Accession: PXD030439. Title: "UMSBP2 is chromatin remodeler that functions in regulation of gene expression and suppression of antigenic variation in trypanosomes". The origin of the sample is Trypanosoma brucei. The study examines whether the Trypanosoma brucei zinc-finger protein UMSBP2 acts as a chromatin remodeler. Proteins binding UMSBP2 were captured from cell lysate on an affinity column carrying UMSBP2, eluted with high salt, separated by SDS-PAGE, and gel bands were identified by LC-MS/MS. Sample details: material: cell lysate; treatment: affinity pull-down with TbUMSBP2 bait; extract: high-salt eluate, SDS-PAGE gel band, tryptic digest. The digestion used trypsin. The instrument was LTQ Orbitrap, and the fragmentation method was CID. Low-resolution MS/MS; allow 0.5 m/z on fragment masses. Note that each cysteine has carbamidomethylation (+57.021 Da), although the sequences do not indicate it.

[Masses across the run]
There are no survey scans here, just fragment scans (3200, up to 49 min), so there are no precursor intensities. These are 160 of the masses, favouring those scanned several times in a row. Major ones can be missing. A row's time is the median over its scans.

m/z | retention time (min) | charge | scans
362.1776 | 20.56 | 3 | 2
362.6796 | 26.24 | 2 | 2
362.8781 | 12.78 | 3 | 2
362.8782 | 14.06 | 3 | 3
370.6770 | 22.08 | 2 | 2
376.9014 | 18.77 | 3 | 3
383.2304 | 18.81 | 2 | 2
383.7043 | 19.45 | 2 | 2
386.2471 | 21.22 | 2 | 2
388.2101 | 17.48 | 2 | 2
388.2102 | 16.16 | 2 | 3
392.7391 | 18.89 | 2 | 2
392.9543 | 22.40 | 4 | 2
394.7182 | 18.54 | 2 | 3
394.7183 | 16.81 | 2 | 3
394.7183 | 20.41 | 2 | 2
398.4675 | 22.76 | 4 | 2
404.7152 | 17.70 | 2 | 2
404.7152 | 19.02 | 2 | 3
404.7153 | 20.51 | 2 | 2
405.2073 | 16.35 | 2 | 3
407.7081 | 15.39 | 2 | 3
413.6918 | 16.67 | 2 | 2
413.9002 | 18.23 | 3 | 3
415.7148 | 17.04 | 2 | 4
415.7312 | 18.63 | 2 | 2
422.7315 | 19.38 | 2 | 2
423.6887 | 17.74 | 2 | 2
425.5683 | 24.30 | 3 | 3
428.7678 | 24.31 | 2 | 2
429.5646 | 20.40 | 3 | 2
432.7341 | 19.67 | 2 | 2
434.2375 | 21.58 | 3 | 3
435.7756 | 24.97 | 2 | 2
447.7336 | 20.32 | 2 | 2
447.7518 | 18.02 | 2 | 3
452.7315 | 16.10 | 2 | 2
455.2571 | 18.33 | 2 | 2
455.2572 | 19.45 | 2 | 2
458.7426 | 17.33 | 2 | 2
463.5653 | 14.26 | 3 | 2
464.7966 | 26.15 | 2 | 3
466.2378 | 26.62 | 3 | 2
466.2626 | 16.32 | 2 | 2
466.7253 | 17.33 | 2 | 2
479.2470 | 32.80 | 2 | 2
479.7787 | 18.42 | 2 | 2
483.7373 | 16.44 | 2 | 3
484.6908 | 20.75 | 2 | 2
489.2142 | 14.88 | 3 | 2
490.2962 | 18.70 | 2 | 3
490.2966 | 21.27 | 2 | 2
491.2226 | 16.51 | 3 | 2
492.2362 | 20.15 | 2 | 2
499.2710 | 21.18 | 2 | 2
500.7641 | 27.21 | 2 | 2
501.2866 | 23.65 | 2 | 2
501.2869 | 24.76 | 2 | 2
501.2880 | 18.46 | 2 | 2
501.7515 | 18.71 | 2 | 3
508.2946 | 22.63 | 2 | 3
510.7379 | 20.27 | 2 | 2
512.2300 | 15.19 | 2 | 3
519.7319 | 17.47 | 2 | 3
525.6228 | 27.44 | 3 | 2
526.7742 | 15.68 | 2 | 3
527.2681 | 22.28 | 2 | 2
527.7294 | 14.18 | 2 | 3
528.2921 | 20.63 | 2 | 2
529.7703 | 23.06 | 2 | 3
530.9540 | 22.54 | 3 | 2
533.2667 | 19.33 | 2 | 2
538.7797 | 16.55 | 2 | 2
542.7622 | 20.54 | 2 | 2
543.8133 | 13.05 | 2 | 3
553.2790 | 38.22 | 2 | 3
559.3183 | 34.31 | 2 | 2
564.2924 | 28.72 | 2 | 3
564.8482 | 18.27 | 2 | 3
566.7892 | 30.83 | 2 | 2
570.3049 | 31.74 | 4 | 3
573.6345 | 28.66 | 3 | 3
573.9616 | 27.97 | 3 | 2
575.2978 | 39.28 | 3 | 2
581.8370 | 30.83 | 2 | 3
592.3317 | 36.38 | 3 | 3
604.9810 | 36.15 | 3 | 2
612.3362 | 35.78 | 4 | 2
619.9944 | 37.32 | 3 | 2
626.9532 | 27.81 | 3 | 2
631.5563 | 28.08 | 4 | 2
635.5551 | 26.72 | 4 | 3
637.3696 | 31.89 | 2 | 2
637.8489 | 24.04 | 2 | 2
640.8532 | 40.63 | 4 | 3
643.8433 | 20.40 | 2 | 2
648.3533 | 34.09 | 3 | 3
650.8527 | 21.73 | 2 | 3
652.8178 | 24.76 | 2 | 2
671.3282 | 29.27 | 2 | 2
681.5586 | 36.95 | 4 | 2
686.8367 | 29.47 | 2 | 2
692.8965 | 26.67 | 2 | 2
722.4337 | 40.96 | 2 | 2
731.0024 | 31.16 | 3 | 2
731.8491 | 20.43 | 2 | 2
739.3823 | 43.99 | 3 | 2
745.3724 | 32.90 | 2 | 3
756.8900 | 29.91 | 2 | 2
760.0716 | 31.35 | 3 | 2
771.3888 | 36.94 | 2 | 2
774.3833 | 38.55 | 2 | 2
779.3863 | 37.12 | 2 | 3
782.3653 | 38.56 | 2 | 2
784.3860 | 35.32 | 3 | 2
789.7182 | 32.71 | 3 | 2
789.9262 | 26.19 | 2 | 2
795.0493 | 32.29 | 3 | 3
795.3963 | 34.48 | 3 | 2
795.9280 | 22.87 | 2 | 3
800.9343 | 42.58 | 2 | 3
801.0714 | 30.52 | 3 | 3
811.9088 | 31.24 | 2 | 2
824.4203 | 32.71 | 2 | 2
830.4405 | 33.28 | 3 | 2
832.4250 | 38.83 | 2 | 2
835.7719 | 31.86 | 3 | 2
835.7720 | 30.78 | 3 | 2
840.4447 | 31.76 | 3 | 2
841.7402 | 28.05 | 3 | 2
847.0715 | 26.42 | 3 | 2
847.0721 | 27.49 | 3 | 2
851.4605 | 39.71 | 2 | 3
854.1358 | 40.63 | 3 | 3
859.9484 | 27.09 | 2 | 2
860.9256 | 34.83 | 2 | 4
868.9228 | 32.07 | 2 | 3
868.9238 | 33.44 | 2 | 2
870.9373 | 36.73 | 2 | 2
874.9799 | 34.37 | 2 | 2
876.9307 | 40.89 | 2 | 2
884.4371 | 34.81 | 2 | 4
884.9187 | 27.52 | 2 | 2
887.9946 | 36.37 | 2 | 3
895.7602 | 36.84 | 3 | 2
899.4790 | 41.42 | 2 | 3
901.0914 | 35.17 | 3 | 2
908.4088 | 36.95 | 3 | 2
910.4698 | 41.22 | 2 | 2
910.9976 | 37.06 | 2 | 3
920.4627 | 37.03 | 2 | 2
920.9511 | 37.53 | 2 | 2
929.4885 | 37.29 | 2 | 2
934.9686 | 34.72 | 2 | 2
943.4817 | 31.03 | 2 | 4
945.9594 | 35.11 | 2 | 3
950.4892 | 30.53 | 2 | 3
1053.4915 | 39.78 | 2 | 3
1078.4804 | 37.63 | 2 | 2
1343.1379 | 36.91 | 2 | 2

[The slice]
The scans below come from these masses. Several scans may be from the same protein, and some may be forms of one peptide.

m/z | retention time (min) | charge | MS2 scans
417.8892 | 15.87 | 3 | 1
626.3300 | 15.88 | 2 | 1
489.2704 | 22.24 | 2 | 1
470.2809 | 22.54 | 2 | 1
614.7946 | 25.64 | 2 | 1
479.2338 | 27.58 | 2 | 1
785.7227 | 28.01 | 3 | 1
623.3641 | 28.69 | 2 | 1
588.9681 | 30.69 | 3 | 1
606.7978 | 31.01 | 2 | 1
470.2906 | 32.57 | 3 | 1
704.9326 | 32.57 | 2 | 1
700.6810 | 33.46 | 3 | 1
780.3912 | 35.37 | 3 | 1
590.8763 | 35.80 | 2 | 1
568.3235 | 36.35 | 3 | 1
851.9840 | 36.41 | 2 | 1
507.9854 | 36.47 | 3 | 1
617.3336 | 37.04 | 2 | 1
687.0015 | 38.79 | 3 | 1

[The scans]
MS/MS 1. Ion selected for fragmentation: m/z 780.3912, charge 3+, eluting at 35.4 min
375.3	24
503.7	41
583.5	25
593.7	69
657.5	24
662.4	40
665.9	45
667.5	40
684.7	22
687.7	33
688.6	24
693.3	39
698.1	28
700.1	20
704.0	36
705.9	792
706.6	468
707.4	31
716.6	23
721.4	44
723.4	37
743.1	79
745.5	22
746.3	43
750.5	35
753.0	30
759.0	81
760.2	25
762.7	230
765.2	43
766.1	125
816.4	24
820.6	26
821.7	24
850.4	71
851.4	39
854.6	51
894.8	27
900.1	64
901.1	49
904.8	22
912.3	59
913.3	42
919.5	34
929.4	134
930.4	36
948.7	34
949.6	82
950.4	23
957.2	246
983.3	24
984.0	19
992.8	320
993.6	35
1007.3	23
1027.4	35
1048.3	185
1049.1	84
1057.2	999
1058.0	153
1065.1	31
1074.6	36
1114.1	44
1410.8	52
ID: IIEANCDIPQHVVESMQSIR, probability 0.99
Labelled peaks: y3 375.3, y11 2+ 657.5, y12 2+ 705.9, y6 721.4, b13 2+ 745.5, y13 2+ 762.7, b7 816.4, y7 850.4, y7 13C 851.4, y15 2+ 900.1, b8 929.4, b8 13C 930.4, y8 949.6, y8 13C 950.4, y16 2+ 957.2, y17 2+ 992.8, y18-H2O 2+ or y9 1048.3, y18 2+ 1057.2, y12 1410.8

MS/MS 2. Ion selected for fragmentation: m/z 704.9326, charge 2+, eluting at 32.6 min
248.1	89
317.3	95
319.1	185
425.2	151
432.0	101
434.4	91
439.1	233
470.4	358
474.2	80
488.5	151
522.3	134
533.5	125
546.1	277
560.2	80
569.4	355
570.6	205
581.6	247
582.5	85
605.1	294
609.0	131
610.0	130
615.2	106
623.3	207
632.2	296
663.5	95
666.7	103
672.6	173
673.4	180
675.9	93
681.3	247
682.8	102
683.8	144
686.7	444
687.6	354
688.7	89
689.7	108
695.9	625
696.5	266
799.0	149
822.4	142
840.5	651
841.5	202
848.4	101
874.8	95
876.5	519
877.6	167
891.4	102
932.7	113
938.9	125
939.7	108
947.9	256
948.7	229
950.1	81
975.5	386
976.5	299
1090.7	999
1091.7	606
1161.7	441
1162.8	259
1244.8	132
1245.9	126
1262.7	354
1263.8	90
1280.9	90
ID: LSLRVPPIVDATK, probability 0.99
Labelled peaks: y2 248.1, y3 319.1, y4 434.4, b4 470.4, y5 533.5, b5 569.4, y11 2+ 605.1, p-H2O 2+ 695.9, y8 840.5, y8 13C 841.5, b8 876.5, b8 13C 877.6, b9 975.5, b9 13C 976.5, b10 1090.7, b10 13C 1091.7, b11 1161.7, b11 13C 1162.8, b12-H2O 1244.8, b12-H2O 13C 1245.9, b12 1262.7, b12 13C 1263.8

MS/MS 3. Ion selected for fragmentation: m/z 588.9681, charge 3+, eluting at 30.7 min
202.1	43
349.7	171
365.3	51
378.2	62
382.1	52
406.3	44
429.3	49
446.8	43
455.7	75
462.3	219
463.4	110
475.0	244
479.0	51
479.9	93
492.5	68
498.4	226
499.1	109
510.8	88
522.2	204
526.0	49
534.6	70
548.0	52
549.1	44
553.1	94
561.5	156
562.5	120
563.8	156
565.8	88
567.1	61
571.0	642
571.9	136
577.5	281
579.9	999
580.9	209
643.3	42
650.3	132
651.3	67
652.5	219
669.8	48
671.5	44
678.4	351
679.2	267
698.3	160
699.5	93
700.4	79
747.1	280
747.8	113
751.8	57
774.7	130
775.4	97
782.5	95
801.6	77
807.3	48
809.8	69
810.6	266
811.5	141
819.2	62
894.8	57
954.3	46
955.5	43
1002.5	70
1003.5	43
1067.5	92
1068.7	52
ID: SNAHGPNEFLHVPFAK, probability 0.99
Labelled peaks: b2 202.1, y6 2+ 349.7, y3 365.3, y7 2+ 406.3, y4 462.3, y8 2+ 479.9, y13 3+ 498.4, y14 3+ 522.2, y5 561.5, y11 2+ or a7 650.3, b12 2+ 652.5, y12 2+ or b7 678.4, y6 698.3, y6 13C 699.5, y13 2+ 747.1, b14 2+ 774.7, y14 2+ 782.5, b8 807.3, b9 954.3, b10 1067.5

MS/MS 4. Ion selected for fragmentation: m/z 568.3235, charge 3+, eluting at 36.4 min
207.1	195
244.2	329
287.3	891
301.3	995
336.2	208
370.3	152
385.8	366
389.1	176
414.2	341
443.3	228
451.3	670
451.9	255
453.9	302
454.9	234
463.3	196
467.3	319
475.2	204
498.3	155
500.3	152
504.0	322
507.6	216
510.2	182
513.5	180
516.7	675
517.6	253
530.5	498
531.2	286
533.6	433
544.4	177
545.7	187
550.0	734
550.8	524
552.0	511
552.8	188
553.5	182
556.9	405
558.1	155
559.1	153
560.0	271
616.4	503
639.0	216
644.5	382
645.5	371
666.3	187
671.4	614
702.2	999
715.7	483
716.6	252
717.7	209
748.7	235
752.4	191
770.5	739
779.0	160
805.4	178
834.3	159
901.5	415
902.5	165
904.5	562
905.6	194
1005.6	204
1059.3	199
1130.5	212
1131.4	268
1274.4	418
ID: KFPDAQFVVTGVLGPK, probability 0.99
Labelled peaks: y2 244.2, y3 301.3, y7 2+ 336.2, y8 2+ 385.8, y4 414.2, b8 2+ 467.3, y5 513.5, b9 2+ 516.7, y13 2+ 666.3, y7 671.4, b13 2+ 702.2, y8-H2O 752.4, y8 770.5, b15 2+ or y15-H2O 2+ 779.0, b7 834.3

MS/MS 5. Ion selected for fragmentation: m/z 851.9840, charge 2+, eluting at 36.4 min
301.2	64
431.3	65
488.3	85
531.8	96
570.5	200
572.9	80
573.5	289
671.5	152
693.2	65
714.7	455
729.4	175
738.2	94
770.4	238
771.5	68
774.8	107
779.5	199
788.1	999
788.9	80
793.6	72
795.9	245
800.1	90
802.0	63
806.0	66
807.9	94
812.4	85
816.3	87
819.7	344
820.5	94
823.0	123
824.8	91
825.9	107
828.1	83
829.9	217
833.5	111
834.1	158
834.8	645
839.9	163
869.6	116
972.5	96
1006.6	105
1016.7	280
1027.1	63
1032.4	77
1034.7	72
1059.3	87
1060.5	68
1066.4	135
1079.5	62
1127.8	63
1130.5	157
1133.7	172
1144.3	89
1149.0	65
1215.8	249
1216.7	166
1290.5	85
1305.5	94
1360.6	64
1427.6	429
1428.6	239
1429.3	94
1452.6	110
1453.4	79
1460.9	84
The same neutral mass as scan 4, in a different charge state and at about the same time. The peaks in common include scan 4's b7, y3, y7 and y8.
ID: KFPDAQFVVTGVLGPK, probability 0.99
Labelled peaks: y3 301.2, b4 488.3, y6 570.5, y11 2+ 572.9, y7 671.5, y14 2+ 714.7, y8 770.4, y8 13C 771.5, y15 2+ 788.1, b7-H2O 816.3, b7 834.8, y9 869.6, y10 1016.7, b9 1032.4, y11-NH3 1127.8, b10 1133.7, y12 1215.8, y12 13C 1216.7, y14 1427.6, y14 13C 1428.6

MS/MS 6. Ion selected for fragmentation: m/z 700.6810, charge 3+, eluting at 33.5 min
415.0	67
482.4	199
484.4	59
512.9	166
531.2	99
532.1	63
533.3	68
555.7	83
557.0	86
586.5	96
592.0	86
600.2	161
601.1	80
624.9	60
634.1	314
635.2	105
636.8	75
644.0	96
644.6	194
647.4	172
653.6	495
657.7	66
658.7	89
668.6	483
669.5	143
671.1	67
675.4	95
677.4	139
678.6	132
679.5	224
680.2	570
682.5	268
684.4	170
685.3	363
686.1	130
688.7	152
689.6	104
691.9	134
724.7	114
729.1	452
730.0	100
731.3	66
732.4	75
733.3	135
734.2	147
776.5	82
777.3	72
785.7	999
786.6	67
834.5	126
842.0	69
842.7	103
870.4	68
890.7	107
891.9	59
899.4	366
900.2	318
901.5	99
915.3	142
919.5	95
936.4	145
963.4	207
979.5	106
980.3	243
ID: AACDLLSGLHVETVTNM[Oxidation]PR, probability 0.99
Labelled peaks: y8 2+ 482.4, b5 531.2, y4 533.3, y10 2+ or y16 3+ 600.2, b12-H2O 2+ 624.9, y5 or b12 2+ 634.1, y17 3+ 653.6, b13 2+ 684.4, y12 2+ 685.3, y13 2+ 729.1, b7 731.3, y6 733.3, b14 2+ 734.2, y14 2+ 785.7, y7 834.5, y16 2+ 899.4, b9 901.5, y8 963.4, y17 2+ 979.5

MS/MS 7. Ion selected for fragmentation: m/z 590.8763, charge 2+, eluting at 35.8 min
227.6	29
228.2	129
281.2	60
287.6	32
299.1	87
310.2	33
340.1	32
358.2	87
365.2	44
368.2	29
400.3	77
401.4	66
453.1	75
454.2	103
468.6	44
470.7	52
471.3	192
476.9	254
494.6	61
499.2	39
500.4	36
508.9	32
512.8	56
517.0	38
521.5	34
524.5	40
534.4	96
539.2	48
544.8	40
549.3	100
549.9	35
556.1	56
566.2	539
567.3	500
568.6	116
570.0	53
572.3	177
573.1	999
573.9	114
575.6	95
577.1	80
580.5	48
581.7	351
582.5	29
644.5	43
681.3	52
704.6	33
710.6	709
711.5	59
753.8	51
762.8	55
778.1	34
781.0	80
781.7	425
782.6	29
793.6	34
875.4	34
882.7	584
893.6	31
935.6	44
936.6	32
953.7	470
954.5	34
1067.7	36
ID: INATAIPVLLR, probability 0.99
Labelled peaks: b2 228.2, b3-H2O 281.2, b3 299.1, b4 400.3, y3 401.4, b5-NH3 454.2, b5 471.3, y4 500.4, y10 2+ 534.4, y5-NH3 580.5, p-H2O 2+ 581.7, y6 710.6, y6 13C 711.5, y7 781.7, y7 13C 782.6, y8 882.7, b9 893.6, y9-H2O 935.6, y9 953.7, y9 13C 954.5, y10 1067.7

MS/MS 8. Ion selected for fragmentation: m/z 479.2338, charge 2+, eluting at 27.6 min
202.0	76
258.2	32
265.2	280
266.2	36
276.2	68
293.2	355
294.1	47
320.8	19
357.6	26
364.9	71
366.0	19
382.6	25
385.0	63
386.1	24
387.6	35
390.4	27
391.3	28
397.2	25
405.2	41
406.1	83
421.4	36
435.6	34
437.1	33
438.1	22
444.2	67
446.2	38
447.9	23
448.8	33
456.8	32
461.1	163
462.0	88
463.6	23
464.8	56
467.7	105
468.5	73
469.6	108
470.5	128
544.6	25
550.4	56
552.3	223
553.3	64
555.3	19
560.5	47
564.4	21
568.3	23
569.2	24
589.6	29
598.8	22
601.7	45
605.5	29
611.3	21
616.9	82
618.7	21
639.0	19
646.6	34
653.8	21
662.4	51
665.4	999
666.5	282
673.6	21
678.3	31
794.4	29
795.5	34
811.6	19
ID: YELFEEK, probability 0.99
Labelled peaks: y2-H2O 258.2, a2 265.2, y2 276.2, b2 293.2, y3 405.2, b3 406.1, p-H2O 2+ 470.5, y4 552.3, b4 553.3, y5 665.4, y5 13C 666.5, y6 794.4

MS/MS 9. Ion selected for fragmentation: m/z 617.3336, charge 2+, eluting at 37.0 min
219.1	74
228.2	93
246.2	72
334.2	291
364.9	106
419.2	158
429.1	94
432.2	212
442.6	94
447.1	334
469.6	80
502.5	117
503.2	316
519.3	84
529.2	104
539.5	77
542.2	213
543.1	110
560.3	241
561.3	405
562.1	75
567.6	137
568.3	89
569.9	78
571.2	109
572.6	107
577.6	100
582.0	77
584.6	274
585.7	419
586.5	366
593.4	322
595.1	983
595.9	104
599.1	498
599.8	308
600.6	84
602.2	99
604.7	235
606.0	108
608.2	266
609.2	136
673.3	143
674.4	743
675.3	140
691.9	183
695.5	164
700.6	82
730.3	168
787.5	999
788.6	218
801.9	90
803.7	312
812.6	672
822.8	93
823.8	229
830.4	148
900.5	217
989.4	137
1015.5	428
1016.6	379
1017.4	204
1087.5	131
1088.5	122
ID: AM[Oxidation]DIIIEWVK, probability 0.99
Labelled peaks: b2 219.1, y2-H2O 228.2, y2 246.2, b3 334.2, a4 419.2, b4-H2O 429.1, y3 432.2, b4 447.1, b5-H2O 542.2, b5 560.3, y4 561.3, y4 13C 562.1, y9 2+ 582.0, p-H2O 2+ 608.2, b6 673.3, y5 674.4, y5 13C 675.3, y6 787.5, y6 13C 788.6, y7 900.5, y8 1015.5, b9 1087.5

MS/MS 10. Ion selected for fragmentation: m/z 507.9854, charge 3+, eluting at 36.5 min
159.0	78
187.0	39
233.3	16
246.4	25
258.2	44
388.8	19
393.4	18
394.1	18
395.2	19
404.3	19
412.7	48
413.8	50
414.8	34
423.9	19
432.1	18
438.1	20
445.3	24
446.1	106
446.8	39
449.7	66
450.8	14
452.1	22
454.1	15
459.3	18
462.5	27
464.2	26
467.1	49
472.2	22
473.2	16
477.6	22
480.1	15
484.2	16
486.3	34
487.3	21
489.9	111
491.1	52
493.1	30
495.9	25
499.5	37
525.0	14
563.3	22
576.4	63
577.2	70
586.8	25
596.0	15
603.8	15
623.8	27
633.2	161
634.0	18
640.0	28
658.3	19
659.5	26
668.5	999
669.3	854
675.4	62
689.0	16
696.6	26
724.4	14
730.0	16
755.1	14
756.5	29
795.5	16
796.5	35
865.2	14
ID: SVALLDKVSHLIVK, probability 0.99
Labelled peaks: a2 159.0, b2 187.0, y2 246.4, b3 258.2, b8 2+ 413.8, y12 3+ 446.1, y8 2+ 462.5, y4 472.2, y10 2+ 576.4, y11 2+ 633.2, y12 2+ 668.5

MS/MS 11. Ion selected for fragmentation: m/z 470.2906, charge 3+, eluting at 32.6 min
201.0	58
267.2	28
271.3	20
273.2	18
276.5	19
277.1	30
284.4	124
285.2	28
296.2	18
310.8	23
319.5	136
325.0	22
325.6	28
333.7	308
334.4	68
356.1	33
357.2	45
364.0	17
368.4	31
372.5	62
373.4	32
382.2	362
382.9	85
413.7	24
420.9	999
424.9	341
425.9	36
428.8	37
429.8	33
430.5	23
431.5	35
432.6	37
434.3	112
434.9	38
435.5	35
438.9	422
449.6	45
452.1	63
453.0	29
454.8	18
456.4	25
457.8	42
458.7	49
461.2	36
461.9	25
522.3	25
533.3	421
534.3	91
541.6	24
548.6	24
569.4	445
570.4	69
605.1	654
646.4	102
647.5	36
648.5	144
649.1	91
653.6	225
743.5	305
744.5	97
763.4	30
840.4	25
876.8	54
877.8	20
Same neutral mass as scan 2, at another charge and at about the same time. The peaks in common include that scan's b5, y3, y4, y5, y8 and y11 2+.
ID: LSLRVPPIVDATK, probability 0.99
Labelled peaks: b2 201.0, y3 319.5, b6 2+ 333.7, b7 2+ 382.2, y8 2+ 420.9, y4 434.3, b8 2+ 438.9, y5 533.3, y5 13C 534.3, y10 2+ 548.6, b5 569.4, b5 13C 570.4, y11 2+ 605.1, y6 646.4, y6 13C 647.5, y12 2+ or b6-H2O 648.5, y7 743.5, y7 13C 744.5, y8 840.4

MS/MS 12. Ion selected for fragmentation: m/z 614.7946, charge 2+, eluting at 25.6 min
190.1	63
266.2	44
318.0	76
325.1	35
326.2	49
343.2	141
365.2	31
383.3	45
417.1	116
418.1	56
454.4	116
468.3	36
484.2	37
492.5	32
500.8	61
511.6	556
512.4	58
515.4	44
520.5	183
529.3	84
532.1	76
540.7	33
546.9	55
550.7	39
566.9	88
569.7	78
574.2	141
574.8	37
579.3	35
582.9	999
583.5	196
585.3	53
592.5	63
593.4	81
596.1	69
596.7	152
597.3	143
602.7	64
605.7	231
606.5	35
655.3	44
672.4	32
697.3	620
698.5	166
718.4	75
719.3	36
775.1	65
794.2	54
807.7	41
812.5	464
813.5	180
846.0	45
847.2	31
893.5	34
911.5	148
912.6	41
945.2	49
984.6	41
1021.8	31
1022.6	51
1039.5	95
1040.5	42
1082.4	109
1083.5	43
ID: [Acetyl]-M[Oxidation]QVDWGAVHK, probability 0.99
Labelled peaks: b1 190.1, y2-H2O 266.2, b2 318.0, y3-H2O 365.2, y3 383.3, b3 417.1, y4 454.4, y5 or y9-H2O 2+ 511.6, y9 2+ 520.5, b4 532.1, p-H2O 2+ 605.7, y6 697.3, y6 13C 698.5, b5 718.4, b5 13C 719.3, b6 775.1, y7 812.5, y7 13C 813.5, y8-H2O 893.5, y8 911.5, y8 13C 912.6, y9-NH3 1022.6, y9 1039.5, y9 13C 1040.5, b9 1082.4, b9 13C 1083.5

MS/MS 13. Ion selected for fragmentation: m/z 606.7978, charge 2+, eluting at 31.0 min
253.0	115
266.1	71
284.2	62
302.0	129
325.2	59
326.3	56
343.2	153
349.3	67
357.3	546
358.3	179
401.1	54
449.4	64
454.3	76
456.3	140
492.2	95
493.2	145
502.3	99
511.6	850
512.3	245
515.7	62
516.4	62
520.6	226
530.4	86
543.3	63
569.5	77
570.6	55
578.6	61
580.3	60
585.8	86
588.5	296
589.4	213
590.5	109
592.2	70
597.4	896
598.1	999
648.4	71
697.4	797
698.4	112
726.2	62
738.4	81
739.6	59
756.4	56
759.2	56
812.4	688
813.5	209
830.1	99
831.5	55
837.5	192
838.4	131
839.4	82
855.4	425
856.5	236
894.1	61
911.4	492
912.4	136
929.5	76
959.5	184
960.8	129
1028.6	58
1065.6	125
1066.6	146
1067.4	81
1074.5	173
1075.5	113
Compared with scan 12, this peptide measures about 15.99 Da lighter. Shared peaks include scan 12's y4, y6, y7, y8 and y9 2+. Moved by the same mass: scan 12's b2 to 302.0, b3 to 401.1, b4 to 516.4, b6 to 759.2, b9 to 1066.6.
ID: [Acetyl]-MQVDWGAVHK, probability 0.99
Labelled peaks: y2-H2O 266.1, b2 302.0, y6 2+ 349.3, b3 401.1, y4 454.3, y8 2+ 456.3, y5 511.6, b4 516.4, y9 2+ 520.6, p-H2O 2+ 598.1, y6 697.4, y6 13C 698.4, b6 759.2, y7 812.4, y7 13C 813.5, y8 911.4, b8 929.5, b9 1066.6, b9 13C 1067.4

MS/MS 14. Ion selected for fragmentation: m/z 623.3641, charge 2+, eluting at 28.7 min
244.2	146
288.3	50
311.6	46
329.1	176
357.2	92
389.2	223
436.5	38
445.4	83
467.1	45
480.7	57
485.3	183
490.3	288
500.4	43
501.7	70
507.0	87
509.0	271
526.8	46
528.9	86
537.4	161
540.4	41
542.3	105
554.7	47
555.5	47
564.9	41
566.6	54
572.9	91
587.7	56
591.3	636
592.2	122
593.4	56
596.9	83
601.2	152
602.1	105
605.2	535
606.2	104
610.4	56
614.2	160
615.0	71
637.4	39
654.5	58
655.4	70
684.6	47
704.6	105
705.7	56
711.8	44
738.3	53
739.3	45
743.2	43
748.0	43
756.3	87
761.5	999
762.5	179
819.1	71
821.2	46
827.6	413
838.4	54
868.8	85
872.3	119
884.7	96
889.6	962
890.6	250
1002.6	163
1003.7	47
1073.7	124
ID: TAAIQGITTTLR, probability 0.99
Labelled peaks: b3 244.2, y2 288.3, b4 357.2, y3 389.2, y8 2+ 445.4, b5 485.3, y4 490.3, y10 2+ 537.4, b6 542.3, y11 2+ 572.9, y5 591.3, y5 13C 592.2, b7-H2O 637.4, b7 655.4, y6 704.6, y6 13C 705.7, y7 761.5, y7 13C 762.5, y8 889.6, y8 13C 890.6, y9 1002.6, y9 13C 1003.7, y10 1073.7

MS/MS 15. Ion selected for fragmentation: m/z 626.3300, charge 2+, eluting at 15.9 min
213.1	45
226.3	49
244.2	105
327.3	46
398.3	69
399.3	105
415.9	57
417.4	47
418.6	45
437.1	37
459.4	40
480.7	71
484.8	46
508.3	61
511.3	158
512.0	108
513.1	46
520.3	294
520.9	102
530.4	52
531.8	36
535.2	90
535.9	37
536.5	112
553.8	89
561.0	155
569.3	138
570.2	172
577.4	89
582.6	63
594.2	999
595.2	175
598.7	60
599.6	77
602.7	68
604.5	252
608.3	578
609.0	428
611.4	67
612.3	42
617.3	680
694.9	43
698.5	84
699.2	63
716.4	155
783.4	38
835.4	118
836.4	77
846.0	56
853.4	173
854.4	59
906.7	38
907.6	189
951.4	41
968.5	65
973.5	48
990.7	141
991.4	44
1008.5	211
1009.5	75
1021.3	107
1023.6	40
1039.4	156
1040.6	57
ID: IVADHYHATPK, probability 0.99
Labelled peaks: b2 213.1, y2-H2O 226.3, y2 244.2, y3-H2O 327.3, y4-H2O 398.3, b4 399.3, y8 2+ 484.8, a5 508.3, y9 2+ 520.3, b5 536.5, y10-H2O 2+ 561.0, y10 2+ 570.2, p-H2O 2+ 617.3, y6-H2O 698.5, y6 716.4, y7-H2O 835.4, y7 853.4, y7 13C 854.4, b8 907.6, y8-NH3 951.4, y8 968.5, b9-H2O 990.7, b9 1008.5, b9 13C 1009.5, y9 1039.4, y9 13C 1040.6

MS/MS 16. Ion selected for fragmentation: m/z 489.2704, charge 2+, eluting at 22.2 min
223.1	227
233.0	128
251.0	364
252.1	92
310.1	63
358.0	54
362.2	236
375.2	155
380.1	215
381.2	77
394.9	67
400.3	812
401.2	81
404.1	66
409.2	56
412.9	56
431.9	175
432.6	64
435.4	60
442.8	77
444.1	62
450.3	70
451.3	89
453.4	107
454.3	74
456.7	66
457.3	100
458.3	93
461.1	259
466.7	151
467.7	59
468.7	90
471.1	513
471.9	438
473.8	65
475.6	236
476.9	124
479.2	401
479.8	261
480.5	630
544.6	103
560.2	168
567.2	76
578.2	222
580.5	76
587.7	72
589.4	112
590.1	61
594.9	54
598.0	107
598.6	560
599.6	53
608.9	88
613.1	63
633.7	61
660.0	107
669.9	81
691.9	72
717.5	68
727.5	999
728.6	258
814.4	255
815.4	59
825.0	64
ID: YSEVVPVGK, probability 0.99
Labelled peaks: a2 223.1, b2-H2O 233.0, b2 251.0, b3-H2O 362.2, b3 380.1, b3 13C 381.2, y4 400.3, y4 13C 401.2, b4-H2O 461.1, b4 479.2, p-H2O 2+ 480.5, b5-H2O 560.2, b5 578.2, y6 598.6, y6 13C 599.6, y7 727.5, y7 13C 728.6, y8 814.4, y8 13C 815.4

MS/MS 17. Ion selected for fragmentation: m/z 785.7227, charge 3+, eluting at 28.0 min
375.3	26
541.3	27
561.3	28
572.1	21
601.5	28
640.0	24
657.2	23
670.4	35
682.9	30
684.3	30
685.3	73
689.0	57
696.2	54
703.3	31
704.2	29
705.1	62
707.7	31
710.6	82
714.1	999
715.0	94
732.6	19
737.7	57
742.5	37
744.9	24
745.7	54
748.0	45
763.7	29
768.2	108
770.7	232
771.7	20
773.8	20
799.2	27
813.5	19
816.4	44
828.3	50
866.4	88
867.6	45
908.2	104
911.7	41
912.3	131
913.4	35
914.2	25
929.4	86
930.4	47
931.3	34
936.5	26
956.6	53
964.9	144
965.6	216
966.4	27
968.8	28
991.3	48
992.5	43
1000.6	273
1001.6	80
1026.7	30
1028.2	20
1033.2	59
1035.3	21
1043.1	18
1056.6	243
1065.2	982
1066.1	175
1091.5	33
Compared with scan 1, this peptide measures about 15.99 Da heavier. Recurring here: that scan's b7, b8 and y3. Shifted by that mass, divided by the ion's charge: scan 1's y7 to 866.4, y8 to 965.6, y12 2+ to 714.1, y13 2+ to 770.7, y15 2+ to 908.2.
ID: IIEANCDIPQHVVESM[Oxidation]QSIR, probability 0.99
Labelled peaks: y3 375.3, b5 541.3, y10 2+ 601.5, b6-NH3 684.3, y18 3+ 710.6, y12 2+ 714.1, y13 2+ 770.7, b7 816.4, y7 866.4, y7 13C 867.6, y15 2+ 908.2, b8-NH3 912.3, b8-NH3 13C 913.4, b8 929.4, b8 13C 930.4, y16 2+ 964.9, y8 965.6, y8 13C 966.4, y17 2+ 1000.6, y18 2+ 1065.2

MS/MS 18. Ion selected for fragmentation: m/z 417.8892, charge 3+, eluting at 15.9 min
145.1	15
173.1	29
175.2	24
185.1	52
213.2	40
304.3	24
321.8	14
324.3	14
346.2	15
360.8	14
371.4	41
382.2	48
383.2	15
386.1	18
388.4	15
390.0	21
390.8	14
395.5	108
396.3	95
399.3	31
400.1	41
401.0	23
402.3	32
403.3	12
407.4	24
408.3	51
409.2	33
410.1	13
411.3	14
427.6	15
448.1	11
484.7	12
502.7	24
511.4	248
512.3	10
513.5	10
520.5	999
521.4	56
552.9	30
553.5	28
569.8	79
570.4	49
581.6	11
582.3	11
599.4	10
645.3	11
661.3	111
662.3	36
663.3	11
Same neutral mass as scan 15, in a different charge state and at about the same time. Recurring here: scan 15's b2, y9 2+ and y10 2+.
ID: IVADHYHATPK, probability 0.95
Labelled peaks: b2 213.2, y9-H2O 2+ 511.4, y9 2+ 520.5, y10 2+ 569.8

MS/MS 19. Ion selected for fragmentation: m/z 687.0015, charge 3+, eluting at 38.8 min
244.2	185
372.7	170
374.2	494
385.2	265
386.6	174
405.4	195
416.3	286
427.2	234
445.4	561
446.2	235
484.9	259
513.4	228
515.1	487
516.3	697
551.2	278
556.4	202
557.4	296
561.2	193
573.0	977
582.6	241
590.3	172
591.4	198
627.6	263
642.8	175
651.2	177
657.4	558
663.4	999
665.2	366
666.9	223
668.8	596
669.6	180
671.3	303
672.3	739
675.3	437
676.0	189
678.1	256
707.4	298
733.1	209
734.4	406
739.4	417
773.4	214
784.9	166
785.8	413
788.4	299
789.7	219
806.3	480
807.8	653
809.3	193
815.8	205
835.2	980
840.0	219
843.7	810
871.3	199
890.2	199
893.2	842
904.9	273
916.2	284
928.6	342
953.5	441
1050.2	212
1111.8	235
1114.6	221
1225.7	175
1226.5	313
ID: GGADDGYAVFSALTAM[Oxidation]AAVQK, probability 0.99
Labelled peaks: y3 374.2, b5 416.3, y4 445.4, y4 13C 446.2, y5 516.3, b12 2+ 556.4, y12 2+ 627.6, y6 663.4, b8 707.4, y7 734.4, b9-H2O 788.4, b9 806.3, b17 2+ 807.8, b18 2+ 843.7, b19 2+ 893.2, b10 953.5

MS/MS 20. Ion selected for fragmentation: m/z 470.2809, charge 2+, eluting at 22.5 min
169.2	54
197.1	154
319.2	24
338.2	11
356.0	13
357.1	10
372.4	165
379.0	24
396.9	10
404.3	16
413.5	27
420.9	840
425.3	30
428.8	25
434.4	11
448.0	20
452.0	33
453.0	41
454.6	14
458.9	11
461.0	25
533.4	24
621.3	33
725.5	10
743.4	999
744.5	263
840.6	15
Against scan 11, the neutral mass is about 469.30 Da lighter. The peaks in common include that scan's y3, y5, y7 and y8 2+.
ID: VPPIVDATK, probability 0.99
Labelled peaks: a2 169.2, b2 197.1, y3 319.2, y7 2+ 372.4, y8 2+ 420.9, y5 533.4, b6 621.3, y7 743.4, y7 13C 744.5

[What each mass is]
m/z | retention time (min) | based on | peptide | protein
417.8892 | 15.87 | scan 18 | IVADHYHATPK | Tb06.28F21.350
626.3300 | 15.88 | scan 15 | IVADHYHATPK | Tb06.28F21.350
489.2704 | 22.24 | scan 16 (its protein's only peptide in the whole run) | YSEVVPVGK | Tb05.6E7.90 (rests on one peptide)
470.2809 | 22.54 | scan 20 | VPPIVDATK | Tb06.28F21.350
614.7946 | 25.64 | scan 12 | [Acetyl]-M[Oxidation]QVDWGAVHK | Tb06.28F21.350
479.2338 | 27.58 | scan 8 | YELFEEK | Tb06.28F21.350
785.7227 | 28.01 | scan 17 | IIEANCDIPQHVVESM[Oxidation]QSIR | Tb06.28F21.350
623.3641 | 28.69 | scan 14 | TAAIQGITTTLR | Proteasome regulatory non-ATP-ase subunit 5 (Q38C86)
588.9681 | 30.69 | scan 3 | SNAHGPNEFLHVPFAK | Tb06.28F21.350
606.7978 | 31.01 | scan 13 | [Acetyl]-MQVDWGAVHK | Tb06.28F21.350
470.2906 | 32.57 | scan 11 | LSLRVPPIVDATK | Tb06.28F21.350
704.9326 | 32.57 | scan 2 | LSLRVPPIVDATK | Tb06.28F21.350
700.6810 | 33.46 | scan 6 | AACDLLSGLHVETVTNM[Oxidation]PR | Proteasome regulatory non-ATP-ase subunit 5 (Q38C86)
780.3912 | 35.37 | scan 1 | IIEANCDIPQHVVESMQSIR | Tb06.28F21.350
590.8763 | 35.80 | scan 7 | INATAIPVLLR | Proteasome regulatory non-ATP-ase subunit 5 (Q38C86)
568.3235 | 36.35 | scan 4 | KFPDAQFVVTGVLGPK | Tb06.28F21.350
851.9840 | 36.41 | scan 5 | KFPDAQFVVTGVLGPK | Tb06.28F21.350
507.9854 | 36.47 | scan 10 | SVALLDKVSHLIVK | Proteasome regulatory non-ATP-ase subunit 5 (Q38C86)
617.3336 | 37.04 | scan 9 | AM[Oxidation]DIIIEWVK | Tb06.28F21.350
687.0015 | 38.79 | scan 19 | GGADDGYAVFSALTAM[Oxidation]AAVQK | Tb06.28F21.350

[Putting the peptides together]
- Scans 1, 2, 3, 4, 5, 8, 9, 11, 12, 13, 15, 17, 18, 19 and 20: 10 peptides of Peptidase M20/M25/M40, putative (Tb06.28F21.350, Q581E8). These scans cover residues 1-10, 50-59, 68-74, 129-149, 258-277, 336-348, 421-452 and 461-471 of its 475 residues.
- Scans 6, 7, 10 and 14: 4 peptides of Proteasome regulatory non-ATP-ase subunit 5 (Tb10.70.6360, Q38C86). These scans cover residues 29-39, 167-185, 307-318 and 449-462 of its 482 residues.